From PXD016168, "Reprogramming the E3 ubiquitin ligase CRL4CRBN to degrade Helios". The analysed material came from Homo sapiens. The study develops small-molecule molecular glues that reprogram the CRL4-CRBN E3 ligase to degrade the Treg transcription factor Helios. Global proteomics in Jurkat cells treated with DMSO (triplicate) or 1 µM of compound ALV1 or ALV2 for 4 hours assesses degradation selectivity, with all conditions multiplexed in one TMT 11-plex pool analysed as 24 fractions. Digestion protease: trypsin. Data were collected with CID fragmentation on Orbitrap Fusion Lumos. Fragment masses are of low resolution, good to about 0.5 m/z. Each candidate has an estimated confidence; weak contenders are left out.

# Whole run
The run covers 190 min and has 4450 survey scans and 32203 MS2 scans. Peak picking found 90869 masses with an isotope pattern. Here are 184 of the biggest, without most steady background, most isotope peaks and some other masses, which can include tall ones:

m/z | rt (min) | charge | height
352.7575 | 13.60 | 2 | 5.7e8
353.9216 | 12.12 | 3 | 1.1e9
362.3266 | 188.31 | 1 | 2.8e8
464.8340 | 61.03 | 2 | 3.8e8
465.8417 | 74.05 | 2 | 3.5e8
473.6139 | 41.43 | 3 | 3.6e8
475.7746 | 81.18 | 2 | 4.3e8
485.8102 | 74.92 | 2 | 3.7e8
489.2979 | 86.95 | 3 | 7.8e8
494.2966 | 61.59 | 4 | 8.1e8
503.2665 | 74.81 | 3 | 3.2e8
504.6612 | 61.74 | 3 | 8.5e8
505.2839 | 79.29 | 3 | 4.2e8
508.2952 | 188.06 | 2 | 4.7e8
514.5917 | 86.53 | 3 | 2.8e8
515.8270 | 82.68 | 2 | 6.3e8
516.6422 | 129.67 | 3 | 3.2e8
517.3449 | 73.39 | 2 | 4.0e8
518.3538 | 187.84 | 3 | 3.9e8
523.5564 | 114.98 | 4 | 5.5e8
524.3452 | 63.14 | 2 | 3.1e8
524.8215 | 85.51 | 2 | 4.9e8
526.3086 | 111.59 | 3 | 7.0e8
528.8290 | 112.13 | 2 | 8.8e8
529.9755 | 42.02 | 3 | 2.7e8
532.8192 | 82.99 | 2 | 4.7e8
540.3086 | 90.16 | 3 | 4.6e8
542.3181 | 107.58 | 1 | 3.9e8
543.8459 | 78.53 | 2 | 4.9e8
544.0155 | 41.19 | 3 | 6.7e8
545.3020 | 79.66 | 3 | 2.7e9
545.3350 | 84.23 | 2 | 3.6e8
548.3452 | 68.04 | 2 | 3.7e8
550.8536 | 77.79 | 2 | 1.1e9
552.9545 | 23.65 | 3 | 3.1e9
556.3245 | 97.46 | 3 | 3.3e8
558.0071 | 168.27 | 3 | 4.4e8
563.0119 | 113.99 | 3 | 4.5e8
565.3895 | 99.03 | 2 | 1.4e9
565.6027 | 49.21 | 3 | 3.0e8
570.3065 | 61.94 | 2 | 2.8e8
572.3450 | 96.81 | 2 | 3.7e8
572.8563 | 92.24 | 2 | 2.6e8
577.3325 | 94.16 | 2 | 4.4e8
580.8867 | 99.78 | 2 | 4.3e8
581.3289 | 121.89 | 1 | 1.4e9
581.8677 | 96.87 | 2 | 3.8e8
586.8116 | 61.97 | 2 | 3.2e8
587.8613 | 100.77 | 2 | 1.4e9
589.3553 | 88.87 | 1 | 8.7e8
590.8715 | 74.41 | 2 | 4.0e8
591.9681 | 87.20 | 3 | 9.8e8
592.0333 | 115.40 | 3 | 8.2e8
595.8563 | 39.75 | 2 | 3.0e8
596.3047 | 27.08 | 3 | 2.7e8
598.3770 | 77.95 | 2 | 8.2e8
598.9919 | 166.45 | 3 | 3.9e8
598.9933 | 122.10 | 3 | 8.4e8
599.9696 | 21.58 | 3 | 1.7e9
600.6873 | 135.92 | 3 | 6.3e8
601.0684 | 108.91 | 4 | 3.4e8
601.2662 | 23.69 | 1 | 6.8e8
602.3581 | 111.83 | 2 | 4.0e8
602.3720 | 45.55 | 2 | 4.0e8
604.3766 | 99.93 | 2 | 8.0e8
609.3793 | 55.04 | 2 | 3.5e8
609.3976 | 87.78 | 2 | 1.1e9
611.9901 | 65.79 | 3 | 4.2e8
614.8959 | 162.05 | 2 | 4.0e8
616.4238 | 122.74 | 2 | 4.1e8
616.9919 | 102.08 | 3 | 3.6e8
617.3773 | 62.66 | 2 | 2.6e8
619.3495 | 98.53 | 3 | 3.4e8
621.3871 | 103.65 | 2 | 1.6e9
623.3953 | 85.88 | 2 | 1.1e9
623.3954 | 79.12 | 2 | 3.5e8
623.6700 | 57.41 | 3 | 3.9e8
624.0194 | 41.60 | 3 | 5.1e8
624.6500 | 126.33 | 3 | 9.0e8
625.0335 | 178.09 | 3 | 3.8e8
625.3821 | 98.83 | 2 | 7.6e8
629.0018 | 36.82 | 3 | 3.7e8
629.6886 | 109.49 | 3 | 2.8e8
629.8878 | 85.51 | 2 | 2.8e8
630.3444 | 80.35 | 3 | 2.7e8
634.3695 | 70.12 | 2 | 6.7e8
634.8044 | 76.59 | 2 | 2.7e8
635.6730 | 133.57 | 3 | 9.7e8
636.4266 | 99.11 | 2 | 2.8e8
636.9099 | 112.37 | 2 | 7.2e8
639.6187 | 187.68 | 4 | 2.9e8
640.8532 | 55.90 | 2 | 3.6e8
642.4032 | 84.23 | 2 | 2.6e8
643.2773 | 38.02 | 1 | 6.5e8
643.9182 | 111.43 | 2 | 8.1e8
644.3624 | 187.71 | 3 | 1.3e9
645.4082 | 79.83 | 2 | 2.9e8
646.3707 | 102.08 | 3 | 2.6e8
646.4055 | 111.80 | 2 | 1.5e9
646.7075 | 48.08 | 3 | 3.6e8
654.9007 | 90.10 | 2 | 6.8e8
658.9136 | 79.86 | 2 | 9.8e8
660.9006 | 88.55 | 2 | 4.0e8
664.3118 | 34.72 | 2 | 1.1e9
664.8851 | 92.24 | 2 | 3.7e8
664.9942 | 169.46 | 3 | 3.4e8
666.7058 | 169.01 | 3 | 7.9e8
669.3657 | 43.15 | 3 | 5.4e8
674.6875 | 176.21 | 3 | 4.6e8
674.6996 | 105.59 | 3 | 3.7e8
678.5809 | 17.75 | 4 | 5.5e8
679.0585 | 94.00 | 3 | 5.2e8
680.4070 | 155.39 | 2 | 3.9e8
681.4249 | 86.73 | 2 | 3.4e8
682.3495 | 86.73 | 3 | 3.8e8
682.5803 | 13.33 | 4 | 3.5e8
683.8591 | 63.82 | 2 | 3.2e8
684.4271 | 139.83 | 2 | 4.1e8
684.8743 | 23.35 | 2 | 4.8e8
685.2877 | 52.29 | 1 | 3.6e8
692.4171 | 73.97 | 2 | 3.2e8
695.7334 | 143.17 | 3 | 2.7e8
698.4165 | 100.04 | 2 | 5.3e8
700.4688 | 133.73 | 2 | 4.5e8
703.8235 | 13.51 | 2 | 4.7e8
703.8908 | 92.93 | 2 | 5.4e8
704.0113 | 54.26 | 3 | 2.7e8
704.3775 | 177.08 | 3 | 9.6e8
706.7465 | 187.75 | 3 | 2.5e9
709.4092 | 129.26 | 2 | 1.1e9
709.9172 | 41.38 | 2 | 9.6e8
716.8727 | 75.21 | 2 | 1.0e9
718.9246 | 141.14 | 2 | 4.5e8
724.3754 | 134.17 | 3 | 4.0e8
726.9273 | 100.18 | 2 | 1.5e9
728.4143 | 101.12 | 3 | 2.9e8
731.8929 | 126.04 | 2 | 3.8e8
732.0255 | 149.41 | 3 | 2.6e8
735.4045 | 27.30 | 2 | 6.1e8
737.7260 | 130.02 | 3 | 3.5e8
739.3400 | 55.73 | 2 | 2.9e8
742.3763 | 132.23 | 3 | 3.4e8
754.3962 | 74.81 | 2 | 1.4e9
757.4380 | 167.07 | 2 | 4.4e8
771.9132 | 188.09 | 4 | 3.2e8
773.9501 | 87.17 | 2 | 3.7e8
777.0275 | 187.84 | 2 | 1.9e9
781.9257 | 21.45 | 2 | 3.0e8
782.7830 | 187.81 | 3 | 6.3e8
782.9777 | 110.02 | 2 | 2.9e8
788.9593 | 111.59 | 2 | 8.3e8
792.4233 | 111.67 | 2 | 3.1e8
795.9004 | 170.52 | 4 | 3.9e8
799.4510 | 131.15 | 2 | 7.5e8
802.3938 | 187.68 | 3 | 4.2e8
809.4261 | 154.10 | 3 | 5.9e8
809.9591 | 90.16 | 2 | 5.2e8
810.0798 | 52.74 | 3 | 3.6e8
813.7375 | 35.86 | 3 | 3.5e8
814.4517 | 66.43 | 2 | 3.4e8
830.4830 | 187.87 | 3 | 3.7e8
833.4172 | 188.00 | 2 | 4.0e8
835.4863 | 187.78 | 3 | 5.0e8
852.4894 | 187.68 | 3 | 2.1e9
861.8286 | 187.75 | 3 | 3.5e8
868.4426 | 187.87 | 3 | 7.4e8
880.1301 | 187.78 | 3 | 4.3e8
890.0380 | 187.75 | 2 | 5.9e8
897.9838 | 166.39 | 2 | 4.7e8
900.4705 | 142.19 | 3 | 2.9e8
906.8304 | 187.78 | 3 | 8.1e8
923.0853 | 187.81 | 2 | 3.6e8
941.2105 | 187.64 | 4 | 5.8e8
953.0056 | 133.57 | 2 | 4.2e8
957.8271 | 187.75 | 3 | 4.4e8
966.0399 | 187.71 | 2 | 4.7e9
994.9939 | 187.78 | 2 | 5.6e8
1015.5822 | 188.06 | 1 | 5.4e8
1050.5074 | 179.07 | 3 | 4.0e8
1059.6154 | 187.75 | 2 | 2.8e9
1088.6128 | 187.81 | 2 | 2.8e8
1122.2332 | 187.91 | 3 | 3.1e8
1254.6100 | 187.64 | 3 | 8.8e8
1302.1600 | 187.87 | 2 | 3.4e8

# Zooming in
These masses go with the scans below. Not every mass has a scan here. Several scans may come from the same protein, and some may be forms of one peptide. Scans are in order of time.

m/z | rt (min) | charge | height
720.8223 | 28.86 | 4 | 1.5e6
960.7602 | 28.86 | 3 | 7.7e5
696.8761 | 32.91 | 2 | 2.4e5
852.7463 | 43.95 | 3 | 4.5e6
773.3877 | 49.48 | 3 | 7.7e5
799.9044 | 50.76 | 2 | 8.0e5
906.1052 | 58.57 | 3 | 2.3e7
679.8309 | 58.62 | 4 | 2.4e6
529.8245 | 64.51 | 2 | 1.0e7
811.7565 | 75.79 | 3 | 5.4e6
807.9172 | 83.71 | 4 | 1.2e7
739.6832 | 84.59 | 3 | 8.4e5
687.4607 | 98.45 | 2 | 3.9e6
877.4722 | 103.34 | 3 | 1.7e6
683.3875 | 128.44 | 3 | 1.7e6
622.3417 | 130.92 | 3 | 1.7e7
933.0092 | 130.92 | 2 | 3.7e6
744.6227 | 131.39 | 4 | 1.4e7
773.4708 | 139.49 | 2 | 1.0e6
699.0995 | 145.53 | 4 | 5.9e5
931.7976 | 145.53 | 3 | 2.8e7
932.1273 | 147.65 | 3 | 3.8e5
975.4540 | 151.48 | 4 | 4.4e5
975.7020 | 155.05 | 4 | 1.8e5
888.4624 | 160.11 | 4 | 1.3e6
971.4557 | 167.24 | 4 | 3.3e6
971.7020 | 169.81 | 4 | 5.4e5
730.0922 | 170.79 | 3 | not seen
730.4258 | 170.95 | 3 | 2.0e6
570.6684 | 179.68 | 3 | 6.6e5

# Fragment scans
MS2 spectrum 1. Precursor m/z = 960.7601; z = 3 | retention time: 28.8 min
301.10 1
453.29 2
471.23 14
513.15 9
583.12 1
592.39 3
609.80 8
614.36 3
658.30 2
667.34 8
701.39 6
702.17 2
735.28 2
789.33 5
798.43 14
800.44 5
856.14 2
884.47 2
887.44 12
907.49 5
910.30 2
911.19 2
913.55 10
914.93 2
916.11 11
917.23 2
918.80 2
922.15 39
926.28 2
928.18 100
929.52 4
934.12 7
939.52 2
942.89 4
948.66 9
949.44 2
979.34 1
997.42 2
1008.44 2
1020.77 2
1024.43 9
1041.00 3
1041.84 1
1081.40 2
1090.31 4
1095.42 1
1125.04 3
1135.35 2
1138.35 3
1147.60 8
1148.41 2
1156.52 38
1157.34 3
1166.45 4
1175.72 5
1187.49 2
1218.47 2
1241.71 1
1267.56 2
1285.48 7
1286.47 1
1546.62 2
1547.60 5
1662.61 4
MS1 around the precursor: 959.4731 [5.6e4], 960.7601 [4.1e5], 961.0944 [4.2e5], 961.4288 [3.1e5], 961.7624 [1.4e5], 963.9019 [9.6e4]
Explained peaks: 513.15 y5+ | 614.36 y6+ +T | 701.39 y7+ +S | 800.44 y8+ +V | 887.44 y9+ +S | 1024.43 y10+ +H | 609.80 y12++ +GH | 667.34 y13++ +D | 798.43 y15++ +FD | 1156.52 y23++ | 1285.48 b11+ | 1547.60 b13+ +FD | 1662.61 b14+ +D | 1041.00 b18++ | 1090.31 b19++ +V | 1147.60 y23-H2O++ | 471.23 b3-H3PO4+ | 1187.49 b11-H3PO4+ | 948.66 b17-H3PO4++ | 1081.40 b19-H2O++ | 1125.04 b20-H2O++ | 1135.35 b21-H3PO4++ | 928.18 prec-H3PO4+++ | 1286.47 b11+ iso1
Likeliest peptide: (tmt)-ATS(ph)PSSSVSGDFDDGHHSVSTPGPSR
Match confidence: 95%
Source protein: Protein polybromo-1 (PBRM1, Q86U86)

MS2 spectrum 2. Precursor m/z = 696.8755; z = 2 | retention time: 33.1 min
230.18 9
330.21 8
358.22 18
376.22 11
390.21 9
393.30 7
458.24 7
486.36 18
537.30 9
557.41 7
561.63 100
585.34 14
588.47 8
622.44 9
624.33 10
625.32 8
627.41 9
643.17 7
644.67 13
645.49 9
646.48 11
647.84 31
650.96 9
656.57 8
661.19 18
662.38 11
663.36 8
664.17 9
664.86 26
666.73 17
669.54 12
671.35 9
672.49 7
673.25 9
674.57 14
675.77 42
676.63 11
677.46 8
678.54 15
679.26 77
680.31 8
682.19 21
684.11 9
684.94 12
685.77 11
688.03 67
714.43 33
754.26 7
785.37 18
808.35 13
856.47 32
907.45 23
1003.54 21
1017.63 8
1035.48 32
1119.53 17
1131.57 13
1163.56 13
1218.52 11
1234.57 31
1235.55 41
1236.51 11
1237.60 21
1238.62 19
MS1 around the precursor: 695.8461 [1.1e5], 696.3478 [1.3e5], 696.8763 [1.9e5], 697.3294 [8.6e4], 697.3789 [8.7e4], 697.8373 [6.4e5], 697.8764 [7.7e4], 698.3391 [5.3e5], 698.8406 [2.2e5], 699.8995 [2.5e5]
Explained peaks: 390.21 y3+ +QSR | 537.30 y4+ +F | 679.26 y6+ +AA | 808.35 y7+ +E | 907.45 y8+ +V | 1035.48 y9+ +Q | 358.22 b1+ +(tmt)-Q | 486.36 b2+ +Q | 585.34 b3+ +V | 714.43 b4+ +E | 785.37 b5+ +A | 856.47 b6+ +A | 1003.54 b7+ +F | 1131.57 b8+ +Q | 1218.52 b9+ +S | 330.21 a1+ | 458.24 a2+ | 557.41 a3+ | 688.03 prec-H2O++ | 680.31 y6+ iso1
Likeliest peptide: (tmt)-QQVEAAFQSR
Match confidence: 99%
Source protein: Transcription factor TFIIIB component B'' homolog (BDP1, A6H8Y1)

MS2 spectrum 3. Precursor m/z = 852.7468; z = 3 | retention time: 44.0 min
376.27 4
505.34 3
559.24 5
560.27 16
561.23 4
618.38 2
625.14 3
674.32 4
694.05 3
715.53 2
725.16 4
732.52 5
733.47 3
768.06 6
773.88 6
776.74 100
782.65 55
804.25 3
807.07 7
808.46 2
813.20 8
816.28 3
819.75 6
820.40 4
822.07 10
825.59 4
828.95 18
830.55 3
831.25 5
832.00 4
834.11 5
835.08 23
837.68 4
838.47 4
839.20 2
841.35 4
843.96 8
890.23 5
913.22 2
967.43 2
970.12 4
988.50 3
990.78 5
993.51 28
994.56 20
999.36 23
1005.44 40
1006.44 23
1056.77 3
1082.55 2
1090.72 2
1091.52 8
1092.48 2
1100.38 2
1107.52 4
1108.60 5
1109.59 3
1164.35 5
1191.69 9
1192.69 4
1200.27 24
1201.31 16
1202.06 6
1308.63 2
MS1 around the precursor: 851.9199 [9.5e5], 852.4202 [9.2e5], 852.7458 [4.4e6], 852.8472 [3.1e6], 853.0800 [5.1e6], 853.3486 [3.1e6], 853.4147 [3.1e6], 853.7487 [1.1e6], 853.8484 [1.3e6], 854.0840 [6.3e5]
Explained peaks: 376.27 y1+ +K(tmt) | 505.34 y2+ +E | 618.38 y3+ +L | 732.52 y4+ +N | 993.51 y6+ +NF | 1108.60 y7+ +D | 1308.63 y9+ +AE | 776.74 y11++ +SR | 834.11 y12++ +D | 999.36 y15++ +NSE | 560.27 b3+ +(tmt)-NTD | 674.32 b4+ +N | 1005.44 b7+ +SED | 782.65 b12++ | 970.12 b15++ +NFN | 561.23 b3+ iso1 | 994.56 y6+ iso1 | 1006.44 b7+ iso1 | 1109.59 y7+ iso1
Likeliest peptide: (tmt)-NTDNSEDSRAEDNFNLEK(tmt)
Match confidence: 99%
Source protein: Protein polybromo-1 (PBRM1, Q86U86)

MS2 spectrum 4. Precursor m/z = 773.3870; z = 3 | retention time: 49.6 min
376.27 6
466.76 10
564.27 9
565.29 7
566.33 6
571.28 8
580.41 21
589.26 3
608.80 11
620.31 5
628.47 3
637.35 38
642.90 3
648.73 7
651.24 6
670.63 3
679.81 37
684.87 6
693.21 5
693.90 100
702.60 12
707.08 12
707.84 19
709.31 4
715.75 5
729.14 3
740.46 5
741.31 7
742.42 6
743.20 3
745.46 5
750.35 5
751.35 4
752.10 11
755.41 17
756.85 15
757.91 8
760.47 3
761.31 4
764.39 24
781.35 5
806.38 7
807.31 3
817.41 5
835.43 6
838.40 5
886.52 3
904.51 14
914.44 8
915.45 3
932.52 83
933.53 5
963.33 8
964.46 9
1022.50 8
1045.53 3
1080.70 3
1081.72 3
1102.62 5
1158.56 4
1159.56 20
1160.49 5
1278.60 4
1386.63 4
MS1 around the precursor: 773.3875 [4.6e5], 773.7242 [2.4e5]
Explained peaks: 376.27 y1+ +K(tmt) | 620.31 y3+ +S(fo)E | 835.43 y6+ +GAS | 932.52 y7+ +P | 466.76 y7++ | 1045.53 y8+ +L | 1102.62 y9+ +G | 781.35 b4+ | 838.40 b5+ +G | 1022.50 b7+ +PS | 608.80 b9++ +HG | 637.35 b10++ +G | 1386.63 b11+ +L | 693.90 b11++ | 806.38 b14++ +PGA | 817.41 y6-H2O+ | 764.39 b4-NH3+ | 684.87 b11-H2O++ | 571.28 y10-H2O++ or b8-H2O++ | 580.41 y10++ or b8++ | 963.33 y17++ or b17-H2O++ | 1159.56 b8+ or y10+ | 933.53 y7+ iso1
Likeliest peptide: (tmt)-YVC(cam)EGPSHGGLPGASS(fo)EK(tmt)
Match confidence: 80%
Close rivals: (tmt)-YVC(cam)EGPSHGGLPGAS(fo)SEK(tmt), 5%
The fragments leave the site open.
Source protein: Nuclear factor NF-kappa-B p105 subunit (NFKB1, P19838)

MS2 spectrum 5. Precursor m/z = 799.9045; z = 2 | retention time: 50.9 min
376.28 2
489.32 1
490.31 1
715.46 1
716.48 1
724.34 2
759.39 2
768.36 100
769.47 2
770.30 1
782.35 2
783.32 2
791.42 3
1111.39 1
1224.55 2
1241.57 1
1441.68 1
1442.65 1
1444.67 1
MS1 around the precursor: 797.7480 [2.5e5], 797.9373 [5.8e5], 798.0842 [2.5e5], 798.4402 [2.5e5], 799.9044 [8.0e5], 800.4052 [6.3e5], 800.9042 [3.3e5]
Explained peaks: 376.28 y1+ +K(tmt) | 489.32 y2+ +L
Likeliest peptide: (tmt)-EMM(ox)C(cam)SPELK(tmt)
Match confidence: 80%
Close rivals: (tmt)-EM(ox)MC(cam)SPELK(tmt), 5%
The fragments leave the site open.
Source protein: TBC1 domain family member 2B (TBC1D2B, Q9UPU7)

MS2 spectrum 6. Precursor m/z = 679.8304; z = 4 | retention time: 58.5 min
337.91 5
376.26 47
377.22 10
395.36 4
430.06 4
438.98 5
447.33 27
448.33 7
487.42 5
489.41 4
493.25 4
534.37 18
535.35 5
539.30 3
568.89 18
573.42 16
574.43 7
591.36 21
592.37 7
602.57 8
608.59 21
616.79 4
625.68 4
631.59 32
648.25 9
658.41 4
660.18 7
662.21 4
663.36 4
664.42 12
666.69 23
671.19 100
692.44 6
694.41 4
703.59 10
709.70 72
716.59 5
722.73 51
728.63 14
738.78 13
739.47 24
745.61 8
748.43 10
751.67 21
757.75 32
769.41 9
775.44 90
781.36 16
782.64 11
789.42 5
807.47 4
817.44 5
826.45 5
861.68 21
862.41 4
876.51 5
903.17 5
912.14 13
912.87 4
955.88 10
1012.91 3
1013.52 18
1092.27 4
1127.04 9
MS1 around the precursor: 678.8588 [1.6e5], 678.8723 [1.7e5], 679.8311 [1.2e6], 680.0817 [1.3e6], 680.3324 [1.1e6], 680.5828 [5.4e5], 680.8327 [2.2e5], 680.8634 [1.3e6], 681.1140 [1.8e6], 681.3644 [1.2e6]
Explained peaks: 376.26 y1+ +K(tmt) | 447.33 y2+ +A | 534.37 y3+ +S | 591.36 y4+ +G | 692.44 y5+ +T | 807.47 y6+ +D | 487.42 b6++ | 616.79 b9++ +GDS | 738.78 b11++ +MI | 782.64 b12++ +S | 861.68 b14++ +SA | 912.14 b15++ +T | 955.88 b16++ +S | 1012.91 b17++ +D | 1092.27 b19++ +TG | 789.42 y6-H2O+ | 876.51 y7-H2O+ | 573.42 b8++ or y4-H2O+ | 377.22 y1+ iso1 | 448.33 y2+ iso1 | 535.35 y3+ iso1 | 592.37 y4+ iso1
Likeliest peptide: (tmt)-RDDIEDGDSMISSATSDTGSAK(tmt)
Match confidence: 99%
Source protein: Protein polybromo-1 (PBRM1, Q86U86)

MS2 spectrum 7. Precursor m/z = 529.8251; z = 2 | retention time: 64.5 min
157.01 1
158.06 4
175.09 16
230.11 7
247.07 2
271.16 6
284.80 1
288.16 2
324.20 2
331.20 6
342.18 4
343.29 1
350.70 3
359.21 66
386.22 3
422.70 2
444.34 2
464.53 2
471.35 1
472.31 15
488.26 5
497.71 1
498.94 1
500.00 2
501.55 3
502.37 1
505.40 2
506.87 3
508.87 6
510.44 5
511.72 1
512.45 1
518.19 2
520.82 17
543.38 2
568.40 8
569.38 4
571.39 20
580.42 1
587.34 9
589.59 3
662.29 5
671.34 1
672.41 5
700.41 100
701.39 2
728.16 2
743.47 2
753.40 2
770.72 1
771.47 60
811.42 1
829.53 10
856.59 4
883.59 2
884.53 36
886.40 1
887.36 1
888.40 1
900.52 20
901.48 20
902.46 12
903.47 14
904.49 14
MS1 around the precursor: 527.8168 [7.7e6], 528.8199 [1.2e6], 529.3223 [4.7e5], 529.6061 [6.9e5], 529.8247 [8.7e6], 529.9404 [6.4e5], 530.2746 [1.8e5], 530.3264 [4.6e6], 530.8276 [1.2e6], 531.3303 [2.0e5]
Explained peaks: 175.09 y1+ +R | 488.26 y4+ +EAL | 587.34 y5+ +V | 700.41 y6+ +L | 350.70 y6++ | 472.31 b2+ +(tmt)-EL | 571.39 b3+ +V | 771.47 b5+ +EA | 884.53 b6+ +L | 158.06 y1-NH3+ | 271.16 y2-NH3+ | 342.18 y3-NH3+ | 331.20 a1+ | 444.34 a2+ | 672.41 a4+ | 856.59 a6+ | 359.21 y3+ or b1+ | 520.82 prec-H2O++ | 701.39 y6+ iso1
Likeliest peptide: (tmt)-ELVEALR
Match confidence: 95%
Source protein: Nuclear factor NF-kappa-B p105 subunit (NFKB1, P19838) (or a close relative)

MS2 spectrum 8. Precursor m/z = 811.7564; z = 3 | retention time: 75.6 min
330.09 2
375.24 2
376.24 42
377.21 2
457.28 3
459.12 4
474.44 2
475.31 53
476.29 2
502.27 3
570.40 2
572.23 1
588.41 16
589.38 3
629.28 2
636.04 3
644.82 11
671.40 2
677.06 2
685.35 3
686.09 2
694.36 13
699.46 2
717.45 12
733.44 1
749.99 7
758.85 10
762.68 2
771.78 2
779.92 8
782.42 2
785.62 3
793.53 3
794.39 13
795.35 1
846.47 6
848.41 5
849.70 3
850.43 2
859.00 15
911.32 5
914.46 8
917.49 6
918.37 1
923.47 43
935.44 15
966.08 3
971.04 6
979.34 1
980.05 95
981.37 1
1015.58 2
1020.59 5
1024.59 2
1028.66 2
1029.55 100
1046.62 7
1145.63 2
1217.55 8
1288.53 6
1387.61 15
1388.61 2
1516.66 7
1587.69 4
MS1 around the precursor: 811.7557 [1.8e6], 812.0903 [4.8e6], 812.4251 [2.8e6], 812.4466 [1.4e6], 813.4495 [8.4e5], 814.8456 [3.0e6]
Explained peaks: 376.24 y1+ +K(tmt) | 475.31 y2+ +V | 588.41 y3+ +I | 717.45 y4+ +E | 846.47 y5+ +E | 917.49 y6+ +A | 1046.62 y7+ +E | 1145.63 y8+ +V | 793.53 y13++ | 502.27 b3+ +(tmt)-NGT | 848.41 b7+ | 935.44 b8+ +S | 1217.55 b11+ +PGQ | 1288.53 b12+ +A | 644.82 b12++ | 1387.61 b13+ +V | 694.36 b13++ | 1516.66 b14+ +E | 758.85 b14++ | 1587.69 b15+ +A | 794.39 b15++ | 859.00 b16++ +E | 980.05 b18++ +EI | 1029.55 b19++ +V | 457.28 y2-H2O+ | 685.35 b13-H2O++ | 971.04 b18-H2O++ | 1020.59 b19-H2O++ | 923.47 b17++ or y16++ | 377.21 y1+ iso1 | 476.29 y2+ iso1 | 1388.61 b13+ iso1
Likeliest peptide: (tmt)-NGTSGSDSPGQAVEAEEIVK(tmt)
Match confidence: 99%
Source protein: CTD small phosphatase-like protein 2 (CTDSPL2, Q05D32)

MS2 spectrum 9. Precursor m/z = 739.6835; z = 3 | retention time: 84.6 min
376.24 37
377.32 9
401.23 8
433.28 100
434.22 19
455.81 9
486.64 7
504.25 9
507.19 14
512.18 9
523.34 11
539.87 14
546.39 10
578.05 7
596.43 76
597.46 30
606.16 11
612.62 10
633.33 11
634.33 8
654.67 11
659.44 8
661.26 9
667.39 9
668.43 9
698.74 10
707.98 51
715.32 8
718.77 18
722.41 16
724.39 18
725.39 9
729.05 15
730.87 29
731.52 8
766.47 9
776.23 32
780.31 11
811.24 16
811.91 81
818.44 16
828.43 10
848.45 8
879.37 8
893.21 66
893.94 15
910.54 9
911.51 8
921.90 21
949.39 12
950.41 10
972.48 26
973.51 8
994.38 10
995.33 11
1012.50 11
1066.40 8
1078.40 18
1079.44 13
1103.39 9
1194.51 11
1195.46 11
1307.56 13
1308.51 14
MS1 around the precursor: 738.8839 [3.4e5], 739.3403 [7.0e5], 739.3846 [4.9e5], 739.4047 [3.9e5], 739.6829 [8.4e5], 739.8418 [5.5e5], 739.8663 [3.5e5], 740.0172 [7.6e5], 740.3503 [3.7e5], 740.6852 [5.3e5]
Explained peaks: 376.24 y1+ +K(tmt) | 433.28 y2+ +G | 596.43 y3+ +Y | 667.39 y4+ +A | 724.39 y5+ +G | 910.54 y7+ +GE | 455.81 y7++ | 612.62 y10++ +AEI | 606.16 b5+ | 994.38 b8+ +EC(cam)V | 1194.51 b10+ +AE | 1307.56 b11+ +I | 776.23 b14++ +GEG | 811.24 b15++ +A | 893.21 b16++ +Y | 377.32 y1+ iso1 | 434.22 y2+ iso1 | 597.46 y3+ iso1 | 725.39 y5+ iso1
Likeliest peptide: ADQQYEC(cam)VAEIGEGAYGK(tmt)
Match confidence: 99%
Source protein: Cyclin-dependent kinase 6 (CDK6, Q00534)

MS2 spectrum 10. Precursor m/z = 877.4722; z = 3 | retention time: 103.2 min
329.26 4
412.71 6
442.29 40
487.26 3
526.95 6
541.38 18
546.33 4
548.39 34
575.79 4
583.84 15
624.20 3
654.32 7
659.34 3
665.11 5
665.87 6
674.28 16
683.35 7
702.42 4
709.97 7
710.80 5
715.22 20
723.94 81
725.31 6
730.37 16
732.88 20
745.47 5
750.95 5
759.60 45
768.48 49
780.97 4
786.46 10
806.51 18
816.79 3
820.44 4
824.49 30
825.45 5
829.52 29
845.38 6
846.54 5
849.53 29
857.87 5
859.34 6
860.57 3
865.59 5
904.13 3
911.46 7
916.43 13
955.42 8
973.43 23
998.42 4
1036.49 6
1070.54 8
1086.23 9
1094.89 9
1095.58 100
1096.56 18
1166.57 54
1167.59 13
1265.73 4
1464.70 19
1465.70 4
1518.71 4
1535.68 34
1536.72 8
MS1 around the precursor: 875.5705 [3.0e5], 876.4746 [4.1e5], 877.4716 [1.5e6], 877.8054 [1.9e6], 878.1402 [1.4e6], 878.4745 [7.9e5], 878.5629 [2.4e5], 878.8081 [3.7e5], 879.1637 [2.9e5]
Explained peaks: 442.29 y4+ | 541.38 y5+ +V | 824.49 y8+ +PSV | 412.71 y8++ | 911.46 y9+ +S | 998.42 y10+ +S | 1095.58 y11+ +P | 548.39 y11++ | 1166.57 y12+ +A | 583.84 y12++ | 1265.73 y13+ +V | 780.97 y16++ +PPT | 829.52 y17++ +P | 857.87 y18++ +G | 745.47 b5+ | 916.43 b7+ +GN | 973.43 b8+ +G | 1070.54 b9+ +P | 683.35 b12++ +PPT | 1464.70 b13+ +V | 1535.68 b14+ +A | 768.48 b14++ | 904.13 b17++ +PSS | 1094.89 b21++ | 806.51 y8-H2O+ | 820.44 y17-H2O++ | 955.42 b8-H2O+ | 674.28 b12-H2O++ | 1518.71 b14-NH3+ | 759.60 b14-H2O++ | 1086.23 b21-H2O++ | 732.88 b13++ or y15++ | 825.45 y8+ iso1 | 1096.56 y11+ iso1 | 1465.70 b13+ iso1 | 1536.72 b14+ iso1
Likeliest peptide: (tmt)-LSEGEGNGPPPTVAPSSPSVVPVAR
Match confidence: 99%
Source protein: TBC1 domain family member 2B (TBC1D2B, Q9UPU7)

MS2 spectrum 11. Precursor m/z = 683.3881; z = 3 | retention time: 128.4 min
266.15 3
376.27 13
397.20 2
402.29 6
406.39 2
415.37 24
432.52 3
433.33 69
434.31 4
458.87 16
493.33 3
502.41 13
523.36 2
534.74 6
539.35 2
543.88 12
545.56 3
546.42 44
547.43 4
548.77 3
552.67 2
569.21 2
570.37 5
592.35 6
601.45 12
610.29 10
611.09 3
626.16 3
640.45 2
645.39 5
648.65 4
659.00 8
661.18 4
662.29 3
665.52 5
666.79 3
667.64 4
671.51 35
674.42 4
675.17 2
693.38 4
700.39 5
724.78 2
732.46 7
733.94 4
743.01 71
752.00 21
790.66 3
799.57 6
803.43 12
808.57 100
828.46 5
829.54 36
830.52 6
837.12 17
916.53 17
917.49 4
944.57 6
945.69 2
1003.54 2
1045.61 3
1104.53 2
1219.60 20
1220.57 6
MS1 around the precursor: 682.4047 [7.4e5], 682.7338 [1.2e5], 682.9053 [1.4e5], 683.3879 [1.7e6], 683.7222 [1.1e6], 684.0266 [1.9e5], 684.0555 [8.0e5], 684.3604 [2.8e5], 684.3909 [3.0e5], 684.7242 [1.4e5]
Explained peaks: 376.27 y1+ +K(tmt) | 433.33 y2+ +G | 546.42 y3+ +L | 645.39 y4+ +V | 829.54 y6+ +PS | 944.57 y7+ +D | 1045.61 y8+ +T | 523.36 y8++ | 803.43 b6+ | 916.53 b7+ +L | 458.87 b7++ | 1003.54 b8+ +S | 502.41 b8++ | 1104.53 b9+ +T | 1219.60 b10+ +D | 610.29 b10++ | 752.00 b13++ +PSV | 808.57 b14++ +L | 837.12 b15++ +G | 543.88 b9-H2O++ | 601.45 b10-H2O++ | 693.38 b12-H2O++ | 743.01 b13-H2O++ | 415.37 y6++ or y2-H2O+ | 434.31 y2+ iso1 | 547.43 y3+ iso1 | 830.52 y6+ iso1 | 917.49 b7+ iso1 | 945.69 y7+ iso1 | 1220.57 b10+ iso1
Likeliest peptide: (tmt)-AQMTAALSTDPSVLGK(tmt)
Match confidence: 99%
Source protein: Transcription factor HES-1 (HES1, Q14469)

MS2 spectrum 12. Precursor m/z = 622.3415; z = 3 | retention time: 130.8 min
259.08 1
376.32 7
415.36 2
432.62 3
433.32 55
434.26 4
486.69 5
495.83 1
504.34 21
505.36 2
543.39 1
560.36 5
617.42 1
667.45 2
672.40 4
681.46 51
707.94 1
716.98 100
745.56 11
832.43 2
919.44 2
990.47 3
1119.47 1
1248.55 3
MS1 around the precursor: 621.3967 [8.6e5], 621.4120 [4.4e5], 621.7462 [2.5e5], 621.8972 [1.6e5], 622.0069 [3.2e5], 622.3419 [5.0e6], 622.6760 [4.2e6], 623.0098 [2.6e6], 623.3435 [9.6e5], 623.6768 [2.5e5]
Explained peaks: 376.32 y1+ +K(tmt) | 433.32 y2+ +G | 504.34 y3+ +A | 617.42 y4+ +I | 543.39 b3+ +(tmt)-SLL | 672.40 b4+ +E | 832.43 b5+ +C(cam) | 919.44 b6+ +S | 990.47 b7+ +A | 1119.47 b8+ +E | 560.36 b8++ | 1248.55 b9+ +E | 681.46 b10++ +I | 716.98 b11++ +A | 745.56 b12++ +G | 415.36 y2-H2O+ | 486.69 b7-H2O++ | 434.26 y2+ iso1 | 505.36 y3+ iso1
Likeliest peptide: (tmt)-SLLEC(cam)SAEEIAGK(tmt)
Match confidence: 99%
Source protein: E3 ubiquitin-protein ligase UBR2 (UBR2, Q8IWV8)

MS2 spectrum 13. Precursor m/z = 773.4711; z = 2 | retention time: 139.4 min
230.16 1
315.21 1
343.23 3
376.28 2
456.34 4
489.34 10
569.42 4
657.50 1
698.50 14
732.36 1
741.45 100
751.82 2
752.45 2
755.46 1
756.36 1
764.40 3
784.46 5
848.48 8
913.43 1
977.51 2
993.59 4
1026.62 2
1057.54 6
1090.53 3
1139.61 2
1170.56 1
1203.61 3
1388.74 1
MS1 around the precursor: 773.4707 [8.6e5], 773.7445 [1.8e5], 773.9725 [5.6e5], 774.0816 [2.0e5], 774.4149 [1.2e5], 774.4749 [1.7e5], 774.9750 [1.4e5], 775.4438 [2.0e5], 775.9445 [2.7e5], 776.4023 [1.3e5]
Explained peaks: 376.28 y1+ +K(tmt) | 489.34 y2+ +L | 848.48 y5+ +PM(ox)D | 977.51 y6+ +E | 1090.53 y7+ +L | 1203.61 y8+ +I | 343.23 b1+ +(tmt)-I | 456.34 b2+ +I | 569.42 b3+ +L | 698.50 b4+ +E | 1057.54 b7+ +PM(ox)D | 1170.56 b8+ +L | 315.21 a1+ | 764.40 prec-H2O++
Likeliest peptide: (tmt)-IILEPM(ox)DLK(tmt)
Match confidence: 99%
Source protein: Protein polybromo-1 (PBRM1, Q86U86)

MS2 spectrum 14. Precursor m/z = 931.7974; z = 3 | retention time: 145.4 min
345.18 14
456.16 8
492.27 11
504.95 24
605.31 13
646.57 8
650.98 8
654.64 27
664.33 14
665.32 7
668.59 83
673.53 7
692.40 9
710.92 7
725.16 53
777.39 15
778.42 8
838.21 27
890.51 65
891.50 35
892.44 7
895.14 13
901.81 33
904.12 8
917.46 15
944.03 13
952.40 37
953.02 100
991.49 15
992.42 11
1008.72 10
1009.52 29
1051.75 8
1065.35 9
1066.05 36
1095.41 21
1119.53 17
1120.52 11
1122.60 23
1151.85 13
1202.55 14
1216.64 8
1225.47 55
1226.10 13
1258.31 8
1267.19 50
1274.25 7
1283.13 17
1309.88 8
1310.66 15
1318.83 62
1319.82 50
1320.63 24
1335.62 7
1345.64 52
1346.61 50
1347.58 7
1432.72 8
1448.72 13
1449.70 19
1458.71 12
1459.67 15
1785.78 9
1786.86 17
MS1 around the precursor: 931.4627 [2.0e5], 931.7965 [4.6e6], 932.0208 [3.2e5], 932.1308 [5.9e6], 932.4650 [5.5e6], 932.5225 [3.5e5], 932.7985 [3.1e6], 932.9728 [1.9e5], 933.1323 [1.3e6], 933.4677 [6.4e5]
Explained peaks: 664.33 y5+ | 777.39 y6+ +L | 890.51 y7+ +I | 1119.53 y9+ +ND | 1345.64 y11+ +PE | 673.53 y11++ | 1458.71 y12+ +I | 1785.78 y15+ +PTE | 1051.75 y17++ +C(cam)R | 1095.41 y18++ +S | 1151.85 y19++ +L | 1225.47 y20++ +F | 345.18 b1+ +(tmt)-D | 492.27 b2+ +F | 605.31 b3+ +L | 692.40 b4+ +S | 504.95 b6++ +C(cam)R | 1335.62 b9+ +PTE | 668.59 b9++ | 1448.72 b10+ +I | 725.16 b10++ | 838.21 b12++ +PE | 895.14 b13++ +N | 952.40 b14++ +D | 1065.35 b16++ +IL | 1202.55 b18++ +LC(cam) | 991.49 b6-NH3+ | 1008.72 b6+ or b15++ | 665.32 y5+ iso1 | 778.42 y6+ iso1 | 891.50 y7+ iso1 | 992.42 b6-NH3+ iso1 | 1120.52 y9+ iso1 | 1346.61 y11+ iso1
Likeliest peptide: (tmt)-DFLSC(cam)RPTEIPENDILLC(cam)ESR
Match confidence: 99%
Source protein: Protein polybromo-1 (PBRM1, Q86U86)

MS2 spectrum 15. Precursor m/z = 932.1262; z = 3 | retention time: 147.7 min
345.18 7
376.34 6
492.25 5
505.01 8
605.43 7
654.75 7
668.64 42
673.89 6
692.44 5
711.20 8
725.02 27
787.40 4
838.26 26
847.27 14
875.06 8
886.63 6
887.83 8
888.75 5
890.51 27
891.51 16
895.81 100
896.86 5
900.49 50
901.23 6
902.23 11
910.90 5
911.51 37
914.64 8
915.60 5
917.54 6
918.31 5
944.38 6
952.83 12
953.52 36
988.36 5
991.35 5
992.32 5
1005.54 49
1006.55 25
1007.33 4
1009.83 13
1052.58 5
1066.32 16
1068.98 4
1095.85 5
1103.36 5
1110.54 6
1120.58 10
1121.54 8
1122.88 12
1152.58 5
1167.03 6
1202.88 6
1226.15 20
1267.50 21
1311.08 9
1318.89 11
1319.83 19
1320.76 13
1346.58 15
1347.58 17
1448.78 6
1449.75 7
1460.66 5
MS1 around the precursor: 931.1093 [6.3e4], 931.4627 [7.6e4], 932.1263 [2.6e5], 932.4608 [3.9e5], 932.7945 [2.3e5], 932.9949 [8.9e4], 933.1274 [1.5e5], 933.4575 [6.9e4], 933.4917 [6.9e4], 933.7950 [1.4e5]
Against scan 14, this peptide measures about 0.99 Da heavier. Recurring here: scan 14's b10+, b10++, b12++, b14++, b18++, y7+, y11++ and y18++.
Explained peaks: 890.51 y7+ | 1005.54 y8+ +D | 1120.58 y9+ +N(deam) | 1346.58 y11+ +PE | 673.89 y11++ | 1095.85 y18++ | 345.18 b1+ +(tmt)-D | 492.25 b2+ +F | 605.43 b3+ +L | 692.44 b4+ +S | 505.01 b6++ +C(cam)R | 668.64 b9++ +PTE | 1448.78 b10+ +I | 725.02 b10++ | 838.26 b12++ +PE | 895.81 b13++ +N(deam) | 952.83 b14++ +D | 1009.83 b15++ +I | 1066.32 b16++ +L | 1122.88 b17++ +L | 1202.88 b18++ +C(cam) | 1267.50 b19++ +E | 1311.08 b20++ +S | 886.63 b13-H2O++ | 891.51 y7+ iso1 | 1006.55 y8+ iso1 | 1121.54 y9+ iso1 | 1449.75 b10+ iso1
Likeliest peptide: (tmt)-DFLSC(cam)RPTEIPEN(deam)DILLC(cam)ESR
Match confidence: 98%
Source protein: Protein polybromo-1 (PBRM1, Q86U86)

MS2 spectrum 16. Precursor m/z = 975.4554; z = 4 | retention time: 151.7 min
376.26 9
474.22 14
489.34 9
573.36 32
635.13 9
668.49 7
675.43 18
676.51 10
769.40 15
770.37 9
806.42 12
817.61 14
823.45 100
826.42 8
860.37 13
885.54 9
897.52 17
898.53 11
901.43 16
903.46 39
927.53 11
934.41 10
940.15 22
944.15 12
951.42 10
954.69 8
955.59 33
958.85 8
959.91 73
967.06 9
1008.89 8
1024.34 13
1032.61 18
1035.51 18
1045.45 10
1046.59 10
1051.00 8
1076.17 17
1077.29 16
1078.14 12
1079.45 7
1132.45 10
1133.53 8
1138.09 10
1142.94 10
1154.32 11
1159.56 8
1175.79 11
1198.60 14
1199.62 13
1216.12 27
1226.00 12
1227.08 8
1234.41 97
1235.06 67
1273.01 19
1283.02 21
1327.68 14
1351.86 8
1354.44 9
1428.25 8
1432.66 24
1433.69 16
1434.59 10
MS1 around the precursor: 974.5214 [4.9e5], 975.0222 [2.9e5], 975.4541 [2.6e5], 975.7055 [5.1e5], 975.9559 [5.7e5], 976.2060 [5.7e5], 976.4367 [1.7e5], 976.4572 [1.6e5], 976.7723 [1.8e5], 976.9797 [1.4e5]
Explained peaks: 376.26 y1+ +K(tmt) | 489.34 y2+ +L | 675.43 y3+ +W | 806.42 y4+ +M | 1035.51 y6+ +ND | 1198.60 y7+ +Y | 668.49 y8++ +H | 1234.41 y17++ | 823.45 y17+++ | 474.22 b2+ +(tmt)-ED | 573.36 b3+ +V | 769.40 b5+ +PV | 1045.45 b7+ +EM(ox) | 1132.45 b8+ +S | 1226.00 b19++ | 1283.02 b20++ +L | 955.59 b22+++ +HY | 903.46 y5-H2O+ | 1432.66 b11+ or b22++ | 676.51 y3+ iso1 | 770.37 b5+ iso1 | 1133.53 b8+ iso1 | 1199.62 y7+ iso1
Likeliest peptide: (tmt)-EDVPVEM(ox)SNGEPGC(cam)HYFEQLHYNDMWLK(tmt)
Match confidence: 99%
Source protein: Protein polybromo-1 (PBRM1, Q86U86)

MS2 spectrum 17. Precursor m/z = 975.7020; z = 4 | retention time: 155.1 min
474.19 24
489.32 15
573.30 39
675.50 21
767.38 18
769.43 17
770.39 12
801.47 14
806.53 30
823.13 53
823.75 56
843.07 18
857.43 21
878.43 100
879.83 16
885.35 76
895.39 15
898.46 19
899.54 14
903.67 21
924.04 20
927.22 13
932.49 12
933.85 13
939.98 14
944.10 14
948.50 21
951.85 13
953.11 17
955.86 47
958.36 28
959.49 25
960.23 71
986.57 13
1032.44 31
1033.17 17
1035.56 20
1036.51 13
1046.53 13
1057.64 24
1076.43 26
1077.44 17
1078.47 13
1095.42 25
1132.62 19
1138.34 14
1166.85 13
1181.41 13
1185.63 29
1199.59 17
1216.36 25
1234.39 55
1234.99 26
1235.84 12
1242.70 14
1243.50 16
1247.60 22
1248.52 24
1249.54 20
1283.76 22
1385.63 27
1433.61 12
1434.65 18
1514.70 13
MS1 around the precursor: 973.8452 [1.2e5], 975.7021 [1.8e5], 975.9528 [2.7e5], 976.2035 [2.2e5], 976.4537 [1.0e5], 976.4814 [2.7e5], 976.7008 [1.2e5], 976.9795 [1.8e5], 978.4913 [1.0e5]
Relative to scan 16, this peptide measures about 0.99 Da heavier. Recurring here: scan 16's b8+, b22+++, y2+, y3+, y4+, y6+, y17++ and y17+++.
Explained peaks: 489.32 y2+ +LK(tmt) | 675.50 y3+ +W | 806.53 y4+ +M | 1035.56 y6+ +ND | 927.22 y12++ | 1185.63 y16++ | 1234.39 y17++ +P | 823.13 y17+++ | 885.35 y19+++ +GE | 474.19 b2+ +(tmt)-ED | 573.30 b3+ +V | 769.43 b5+ +PV | 898.46 b6+ +E | 1132.62 b8+ +M(ox)S | 1247.60 b9+ +N(deam) | 1433.61 b11+ +GE | 955.86 b22+++ | 1032.44 b24+++ +ND | 899.54 b6+ iso1 | 1036.51 y6+ iso1
Likeliest peptide: (tmt)-EDVPVEM(ox)SN(deam)GEPGC(cam)HYFEQLHYNDMWLK(tmt)
Match confidence: 65%
Close rivals: (tmt)-EDVPVEM(ox)SNGEPGC(cam)HYFEQLHYN(deam)DMWLK(tmt), 10%
The fragments leave the site open.
Source protein: Protein polybromo-1 (PBRM1, Q86U86), if the peptide is right

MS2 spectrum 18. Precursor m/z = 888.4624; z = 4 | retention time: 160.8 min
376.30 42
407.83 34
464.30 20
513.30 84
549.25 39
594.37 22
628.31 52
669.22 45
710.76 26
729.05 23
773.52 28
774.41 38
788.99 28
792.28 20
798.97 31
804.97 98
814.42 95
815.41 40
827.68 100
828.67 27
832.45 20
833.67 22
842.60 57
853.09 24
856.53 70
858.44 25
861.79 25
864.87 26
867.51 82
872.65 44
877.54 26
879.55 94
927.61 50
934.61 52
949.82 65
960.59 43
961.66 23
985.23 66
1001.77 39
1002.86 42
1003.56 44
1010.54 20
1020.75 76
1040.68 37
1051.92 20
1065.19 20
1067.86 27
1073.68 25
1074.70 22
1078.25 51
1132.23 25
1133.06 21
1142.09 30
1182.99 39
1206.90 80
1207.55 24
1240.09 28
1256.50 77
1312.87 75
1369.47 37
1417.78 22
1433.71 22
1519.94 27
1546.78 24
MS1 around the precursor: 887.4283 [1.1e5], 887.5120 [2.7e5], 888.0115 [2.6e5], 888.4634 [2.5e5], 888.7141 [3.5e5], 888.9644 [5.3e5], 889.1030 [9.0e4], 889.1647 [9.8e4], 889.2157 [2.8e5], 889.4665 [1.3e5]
Explained peaks: 376.30 y1+ +K(tmt) | 513.30 y2+ +H | 628.31 y3+ +D | 814.42 y4+ +W | 407.83 y4++ | 927.61 y5+ +L | 464.30 y5++ | 1040.68 y6+ +I | 827.68 y12++ | 934.61 y14++ +VD | 1002.86 y15++ +H | 669.22 y15+++ | 1067.86 y16++ +E | 1132.23 y17++ +E | 1182.99 y18++ +T | 788.99 y18+++ | 1240.09 y19++ +N | 1001.77 y24+++ | 549.25 b3+ +(tmt)-TAF | 832.45 b6+ +PSV | 960.59 b7+ +Q | 1073.68 b8+ +I | 594.37 b9++ +N | 1417.78 b11+ +TE | 1546.78 b12+ +E | 842.60 b13++ +H | 949.82 b15++ +VD | 985.23 b16++ +A | 1020.75 b17++ +A | 1078.25 b18++ +D | 1142.09 b19++ +Q | 1206.90 b20++ +E | 1256.50 b21++ +V | 1312.87 b22++ +I | 1369.47 b23++ +L | 1519.94 b25++ +WD | 833.67 b13-H2O++ | 815.41 y4+ iso1 | 961.66 b7+ iso1 | 1074.70 b8+ iso1
Likeliest peptide: (tmt)-TAFPSVQINTEEHVDAADQEVILWDHK(tmt)
Match confidence: 99%
Source protein: Golgi-resident adenosine 3',5'-bisphosphate 3'-phosphatase (BPNT2, Q9NX62)

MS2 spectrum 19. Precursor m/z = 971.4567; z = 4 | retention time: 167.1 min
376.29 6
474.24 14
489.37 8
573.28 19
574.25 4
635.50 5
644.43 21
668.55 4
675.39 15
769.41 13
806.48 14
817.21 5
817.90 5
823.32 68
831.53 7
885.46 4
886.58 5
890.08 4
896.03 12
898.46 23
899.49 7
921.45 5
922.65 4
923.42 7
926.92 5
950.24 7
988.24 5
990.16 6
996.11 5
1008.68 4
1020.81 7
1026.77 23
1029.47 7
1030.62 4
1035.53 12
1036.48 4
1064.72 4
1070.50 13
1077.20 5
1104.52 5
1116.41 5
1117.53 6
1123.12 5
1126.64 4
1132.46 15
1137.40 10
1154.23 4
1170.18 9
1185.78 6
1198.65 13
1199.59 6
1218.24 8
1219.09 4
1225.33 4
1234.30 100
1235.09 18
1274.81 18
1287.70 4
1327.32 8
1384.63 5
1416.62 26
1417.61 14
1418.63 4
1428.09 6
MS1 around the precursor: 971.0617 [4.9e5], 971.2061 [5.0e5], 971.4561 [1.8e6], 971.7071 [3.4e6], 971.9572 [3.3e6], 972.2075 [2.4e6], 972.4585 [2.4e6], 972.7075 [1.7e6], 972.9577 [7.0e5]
Relative to scan 16, the neutral mass is about 15.99 Da lighter. The peaks in common include that scan's y1+, y2+, y3+, y4+, y6+, y7+, y17++ and y17+++. Moved by the same mass, divided by the ion's charge: that scan's b7+ to 1029.47, b8+ to 1116.41, b19++ to 1218.24, b20++ to 1274.81.
Explained peaks: 376.29 y1+ +K(tmt) | 489.37 y2+ +L | 675.39 y3+ +W | 806.48 y4+ +M | 921.45 y5+ +D | 1035.53 y6+ +N | 1198.65 y7+ +Y | 926.92 y12++ | 1077.20 y14++ +HY | 1185.78 y16++ +GC(cam) | 1234.30 y17++ +P | 823.32 y17+++ | 1327.32 y19++ +GE | 1137.40 y26+++ | 474.24 b2+ +(tmt)-ED | 573.28 b3+ +V | 769.41 b5+ +PV | 898.46 b6+ +E | 1029.47 b7+ +M | 1116.41 b8+ +S | 1287.70 b10+ +NG | 644.43 b10++ | 1416.62 b11+ +E | 1154.23 b18++ | 1218.24 b19++ +Q | 1274.81 b20++ +L | 896.03 b21+++ +H | 1026.77 b24+++ +YND | 1070.50 b25+++ +M | 1132.46 b26+++ +W | 574.25 b3+ iso1 | 899.49 b6+ iso1 | 1030.62 b7+ iso1 | 1036.48 y6+ iso1 | 1199.59 y7+ iso1 | 1417.61 b11+ iso1
Likeliest peptide: (tmt)-EDVPVEMSNGEPGC(cam)HYFEQLHYNDMWLK(tmt)
Match confidence: 99%
Source protein: Protein polybromo-1 (PBRM1, Q86U86)

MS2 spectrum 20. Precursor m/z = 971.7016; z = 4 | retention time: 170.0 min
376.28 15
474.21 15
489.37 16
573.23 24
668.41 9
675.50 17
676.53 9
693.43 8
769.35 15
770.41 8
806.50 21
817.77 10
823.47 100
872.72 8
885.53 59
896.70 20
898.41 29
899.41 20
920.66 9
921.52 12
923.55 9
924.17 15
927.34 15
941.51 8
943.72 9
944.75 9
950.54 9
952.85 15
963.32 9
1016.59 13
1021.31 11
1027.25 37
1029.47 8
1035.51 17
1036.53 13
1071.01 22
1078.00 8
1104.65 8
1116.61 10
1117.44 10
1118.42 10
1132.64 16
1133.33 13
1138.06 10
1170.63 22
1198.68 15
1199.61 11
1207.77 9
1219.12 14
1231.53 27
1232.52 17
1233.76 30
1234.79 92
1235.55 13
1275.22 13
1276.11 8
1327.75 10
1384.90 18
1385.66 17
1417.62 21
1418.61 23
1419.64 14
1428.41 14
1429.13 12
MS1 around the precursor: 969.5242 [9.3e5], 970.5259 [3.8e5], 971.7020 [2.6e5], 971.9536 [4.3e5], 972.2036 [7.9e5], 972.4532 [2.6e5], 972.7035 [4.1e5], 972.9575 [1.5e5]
Relative to scan 19, the neutral mass is about 0.98 Da heavier. Recurring here: that scan's y1+, y2+, y3+, y4+, y5+, y6+, y7+ and y17+++.
Explained peaks: 376.28 y1+ +K(tmt) | 489.37 y2+ +L | 675.50 y3+ +W | 806.50 y4+ +M | 921.52 y5+ +D | 1035.51 y6+ +N | 1198.68 y7+ +Y | 668.41 y8++ +H | 823.47 y17+++ | 885.53 y19+++ +GE | 1384.90 y20++ +N(deam) | 1428.41 y21++ +S | 474.21 b2+ +(tmt)-ED | 573.23 b3+ +V | 769.35 b5+ +PV | 898.41 b6+ +E | 1029.47 b7+ +M | 1116.61 b8+ +S | 1231.53 b9+ +N(deam) | 1417.62 b11+ +GE | 1016.59 b16++ | 1275.22 b20++ | 1027.25 b24+++ | 676.53 y3+ iso1 | 770.41 b5+ iso1 | 899.41 b6+ iso1 | 1036.53 y6+ iso1 | 1199.61 y7+ iso1 | 1232.52 b9+ iso1 | 1418.61 b11+ iso1
Likeliest peptide: (tmt)-EDVPVEMSN(deam)GEPGC(cam)HYFEQLHYNDMWLK(tmt)
Match confidence: 80%
Source protein: Protein polybromo-1 (PBRM1, Q86U86), if the peptide is right

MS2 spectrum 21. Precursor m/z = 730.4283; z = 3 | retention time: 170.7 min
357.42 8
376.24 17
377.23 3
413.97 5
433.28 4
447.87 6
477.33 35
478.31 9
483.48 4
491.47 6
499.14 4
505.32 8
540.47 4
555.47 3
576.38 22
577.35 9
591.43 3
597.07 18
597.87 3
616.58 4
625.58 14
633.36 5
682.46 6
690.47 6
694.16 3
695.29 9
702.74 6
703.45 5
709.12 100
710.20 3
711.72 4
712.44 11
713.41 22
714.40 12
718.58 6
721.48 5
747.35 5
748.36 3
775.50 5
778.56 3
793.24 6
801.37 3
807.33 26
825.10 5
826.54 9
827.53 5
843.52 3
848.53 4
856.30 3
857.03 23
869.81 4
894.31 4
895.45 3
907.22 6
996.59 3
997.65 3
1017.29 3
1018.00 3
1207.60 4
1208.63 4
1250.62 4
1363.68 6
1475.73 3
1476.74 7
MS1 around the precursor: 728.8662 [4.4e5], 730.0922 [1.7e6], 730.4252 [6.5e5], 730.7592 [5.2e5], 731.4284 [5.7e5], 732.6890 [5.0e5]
Explained peaks: 376.24 y1+ +K(tmt) | 477.33 y2+ +T | 576.38 y3+ +V | 713.41 y4+ +H | 357.42 y4++ | 826.54 y5+ +L | 996.59 y7+ +GI | 555.47 y8++ +L | 721.48 y11++ +FAN | 591.43 b3+ +(tmt)-DM(ox)V | 690.47 b4+ +V | 747.35 b5+ +G | 597.07 b9++ | 625.58 b10++ +G | 1475.73 b12+ +IL | 807.33 b13++ +H | 907.22 b15++ +VT | 712.44 y11-H2O++ | 377.23 y1+ iso1 | 478.31 y2+ iso1 | 577.35 y3+ iso1 | 714.40 y4+ iso1 | 827.53 y5+ iso1
Likeliest peptide: (tmt)-DM(ox)VVGFANLGILHVTK(tmt) selected as M+1
Match confidence: 65%
Close rivals: (tmt)-DM(ox)VVGFAN(deam)LGILHVTK(tmt), 35%
The 1 Da shift has two readings: isotope or deamidation.
Source protein: Nuclear factor NF-kappa-B p105 subunit (NFKB1, P19838)

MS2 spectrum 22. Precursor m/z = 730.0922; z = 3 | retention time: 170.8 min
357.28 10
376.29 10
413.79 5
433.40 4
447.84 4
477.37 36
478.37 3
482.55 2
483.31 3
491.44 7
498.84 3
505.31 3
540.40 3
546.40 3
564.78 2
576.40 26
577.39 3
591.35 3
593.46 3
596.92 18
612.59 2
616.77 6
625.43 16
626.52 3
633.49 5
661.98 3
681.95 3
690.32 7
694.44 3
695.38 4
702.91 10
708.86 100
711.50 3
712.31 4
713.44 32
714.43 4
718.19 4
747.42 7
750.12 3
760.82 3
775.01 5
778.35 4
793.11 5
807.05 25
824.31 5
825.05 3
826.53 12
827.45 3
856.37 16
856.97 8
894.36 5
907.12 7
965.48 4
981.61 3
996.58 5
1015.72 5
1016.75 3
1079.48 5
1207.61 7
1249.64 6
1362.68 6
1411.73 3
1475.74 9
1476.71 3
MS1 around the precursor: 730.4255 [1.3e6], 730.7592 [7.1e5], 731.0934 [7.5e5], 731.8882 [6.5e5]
Explained peaks: 376.29 y1+ +K(tmt) | 477.37 y2+ +T | 576.40 y3+ +V | 713.44 y4+ +H | 357.28 y4++ | 826.53 y5+ +L | 413.79 y5++ | 996.58 y7+ +GI | 498.84 y7++ | 612.59 y9++ +NL | 750.12 y12++ +GFA | 591.35 b3+ +(tmt)-DM(ox)V | 690.32 b4+ +V | 747.42 b5+ +G | 894.36 b6+ +F | 965.48 b7+ +A | 1079.48 b8+ +N | 540.40 b8++ | 596.92 b9++ +L | 1249.64 b10+ +G | 625.43 b10++ | 1362.68 b11+ +I | 681.95 b11++ | 1475.74 b12+ +L | 807.05 b13++ +H | 856.37 b14++ +V | 907.12 b15++ +T | 478.37 y2+ iso1 | 577.39 y3+ iso1 | 714.43 y4+ iso1 | 827.45 y5+ iso1 | 1476.71 b12+ iso1
Likeliest peptide: (tmt)-DM(ox)VVGFANLGILHVTK(tmt)
Match confidence: 99%
Source protein: Nuclear factor NF-kappa-B p105 subunit (NFKB1, P19838)

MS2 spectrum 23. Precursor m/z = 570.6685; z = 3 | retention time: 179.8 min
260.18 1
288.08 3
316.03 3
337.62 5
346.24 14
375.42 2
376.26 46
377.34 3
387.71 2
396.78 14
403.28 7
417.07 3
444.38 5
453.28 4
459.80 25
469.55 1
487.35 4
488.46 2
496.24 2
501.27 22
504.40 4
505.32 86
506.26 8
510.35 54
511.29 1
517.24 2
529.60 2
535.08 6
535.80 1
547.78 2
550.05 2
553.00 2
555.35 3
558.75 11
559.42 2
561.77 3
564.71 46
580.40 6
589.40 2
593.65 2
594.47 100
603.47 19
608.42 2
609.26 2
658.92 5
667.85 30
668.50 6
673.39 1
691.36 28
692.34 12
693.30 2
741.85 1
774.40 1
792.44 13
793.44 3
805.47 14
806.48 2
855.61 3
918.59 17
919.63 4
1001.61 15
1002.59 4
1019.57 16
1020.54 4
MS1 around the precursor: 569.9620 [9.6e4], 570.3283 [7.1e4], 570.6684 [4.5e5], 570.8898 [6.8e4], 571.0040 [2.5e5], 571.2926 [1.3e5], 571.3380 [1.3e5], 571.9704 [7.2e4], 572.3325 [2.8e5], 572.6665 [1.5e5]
Explained peaks: 376.26 y1+ +K(tmt) | 505.32 y2+ +E | 691.36 y3+ +W | 346.24 y3++ | 792.44 y4+ +T | 396.78 y4++ | 453.28 y5++ +L | 805.47 b5+ | 403.28 b5++ | 918.59 b6+ +L | 459.80 b6++ | 1019.57 b7+ +T | 603.47 b8++ +W | 667.85 b9++ +E | 487.35 y2-H2O+ | 594.47 b8-H2O++ | 1001.61 b7-H2O+ or y6-NH3+ | 564.71 prec-H2O+++ | 377.34 y1+ iso1 | 506.26 y2+ iso1 | 793.44 y4+ iso1 | 806.48 b5+ iso1 | 919.63 b6+ iso1 | 1020.54 b7+ iso1
Likeliest peptide: (tmt)-YAVEILTWEK(tmt)
Match confidence: 99%
Source protein: E3 ubiquitin-protein ligase UBR2 (UBR2, Q8IWV8)

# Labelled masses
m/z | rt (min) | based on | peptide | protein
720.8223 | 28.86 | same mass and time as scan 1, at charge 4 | (tmt)-ATS(ph)PSSSVSGDFDDGHHSVSTPGPSR | PBRM1
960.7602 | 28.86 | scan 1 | (tmt)-ATS(ph)PSSSVSGDFDDGHHSVSTPGPSR | PBRM1
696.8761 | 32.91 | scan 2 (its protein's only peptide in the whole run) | (tmt)-QQVEAAFQSR | BDP1 (rests on one peptide)
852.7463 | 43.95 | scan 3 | (tmt)-NTDNSEDSRAEDNFNLEK(tmt) | PBRM1
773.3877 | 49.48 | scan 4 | (tmt)-YVC(cam)EGPSHGGLPGASS(fo)EK(tmt) (site uncertain) | NFKB1
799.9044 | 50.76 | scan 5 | (tmt)-EMM(ox)C(cam)SPELK(tmt) (site uncertain) | TBC1D2B
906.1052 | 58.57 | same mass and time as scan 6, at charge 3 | (tmt)-RDDIEDGDSMISSATSDTGSAK(tmt) | PBRM1
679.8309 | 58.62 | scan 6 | (tmt)-RDDIEDGDSMISSATSDTGSAK(tmt) | PBRM1
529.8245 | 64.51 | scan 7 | (tmt)-ELVEALR | NFKB1 (or a close relative)
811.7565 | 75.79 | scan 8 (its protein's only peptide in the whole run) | (tmt)-NGTSGSDSPGQAVEAEEIVK(tmt) | CTDSPL2 (rests on one peptide)
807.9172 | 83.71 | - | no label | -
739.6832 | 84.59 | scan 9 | ADQQYEC(cam)VAEIGEGAYGK(tmt) | CDK6
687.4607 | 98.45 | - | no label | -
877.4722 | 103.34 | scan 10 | (tmt)-LSEGEGNGPPPTVAPSSPSVVPVAR | TBC1D2B
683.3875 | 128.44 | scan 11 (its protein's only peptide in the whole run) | (tmt)-AQMTAALSTDPSVLGK(tmt) | HES1 (rests on one peptide)
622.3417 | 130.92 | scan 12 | (tmt)-SLLEC(cam)SAEEIAGK(tmt) | UBR2
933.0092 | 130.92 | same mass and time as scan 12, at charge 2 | (tmt)-SLLEC(cam)SAEEIAGK(tmt) | UBR2
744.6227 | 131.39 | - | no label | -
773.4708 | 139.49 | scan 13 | (tmt)-IILEPM(ox)DLK(tmt) | PBRM1
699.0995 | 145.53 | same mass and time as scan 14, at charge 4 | (tmt)-DFLSC(cam)RPTEIPENDILLC(cam)ESR | PBRM1
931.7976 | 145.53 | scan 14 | (tmt)-DFLSC(cam)RPTEIPENDILLC(cam)ESR | PBRM1
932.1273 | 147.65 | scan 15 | (tmt)-DFLSC(cam)RPTEIPEN(deam)DILLC(cam)ESR | PBRM1
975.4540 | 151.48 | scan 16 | (tmt)-EDVPVEM(ox)SNGEPGC(cam)HYFEQLHYNDMWLK(tmt) | PBRM1
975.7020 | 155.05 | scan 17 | (tmt)-EDVPVEM(ox)SN(deam)GEPGC(cam)HYFEQLHYNDMWLK(tmt) (uncertain) | PBRM1, if the peptide is right
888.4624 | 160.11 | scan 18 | (tmt)-TAFPSVQINTEEHVDAADQEVILWDHK(tmt) | BPNT2
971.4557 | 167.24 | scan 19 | (tmt)-EDVPVEMSNGEPGC(cam)HYFEQLHYNDMWLK(tmt) | PBRM1
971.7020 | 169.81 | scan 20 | (tmt)-EDVPVEMSN(deam)GEPGC(cam)HYFEQLHYNDMWLK(tmt) (uncertain) | PBRM1, if the peptide is right
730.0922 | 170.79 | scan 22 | (tmt)-DM(ox)VVGFANLGILHVTK(tmt) | NFKB1
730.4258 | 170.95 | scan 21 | (tmt)-DM(ox)VVGFANLGILHVTK(tmt) selected as M+1 (uncertain) | NFKB1
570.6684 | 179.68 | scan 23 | (tmt)-YAVEILTWEK(tmt) | UBR2

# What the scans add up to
- Scans 1, 3, 6, 13, 14, 15, 16 and 19: 6 peptides of Protein polybromo-1 (PBRM1, Q86U86). These scans cover residues 8-33, 490-511, 561-569, 1112-1129, 1132-1159 and 1240-1260 of its 1689 residues. Scans 17 and 20 may belong here too.
- Scans 4, 7, 21 and 22: 3 peptides of Nuclear factor NF-kappa-B p105 subunit (NFKB1, P19838). These scans cover residues 59-76, 131-146 and 871-877 of its 968 residues. 1 of the peptides could also come from a close relative.
- Scans 5 and 10: 2 peptides of TBC1 domain family member 2B (TBC1D2B, Q9UPU7). These scans cover residues 457-481 and 648-656 of its 963 residues.
- Scans 12 and 23: 2 peptides of E3 ubiquitin-protein ligase UBR2 (UBR2, Q8IWV8). These scans cover residues 15-27 and 201-210 of its 1755 residues.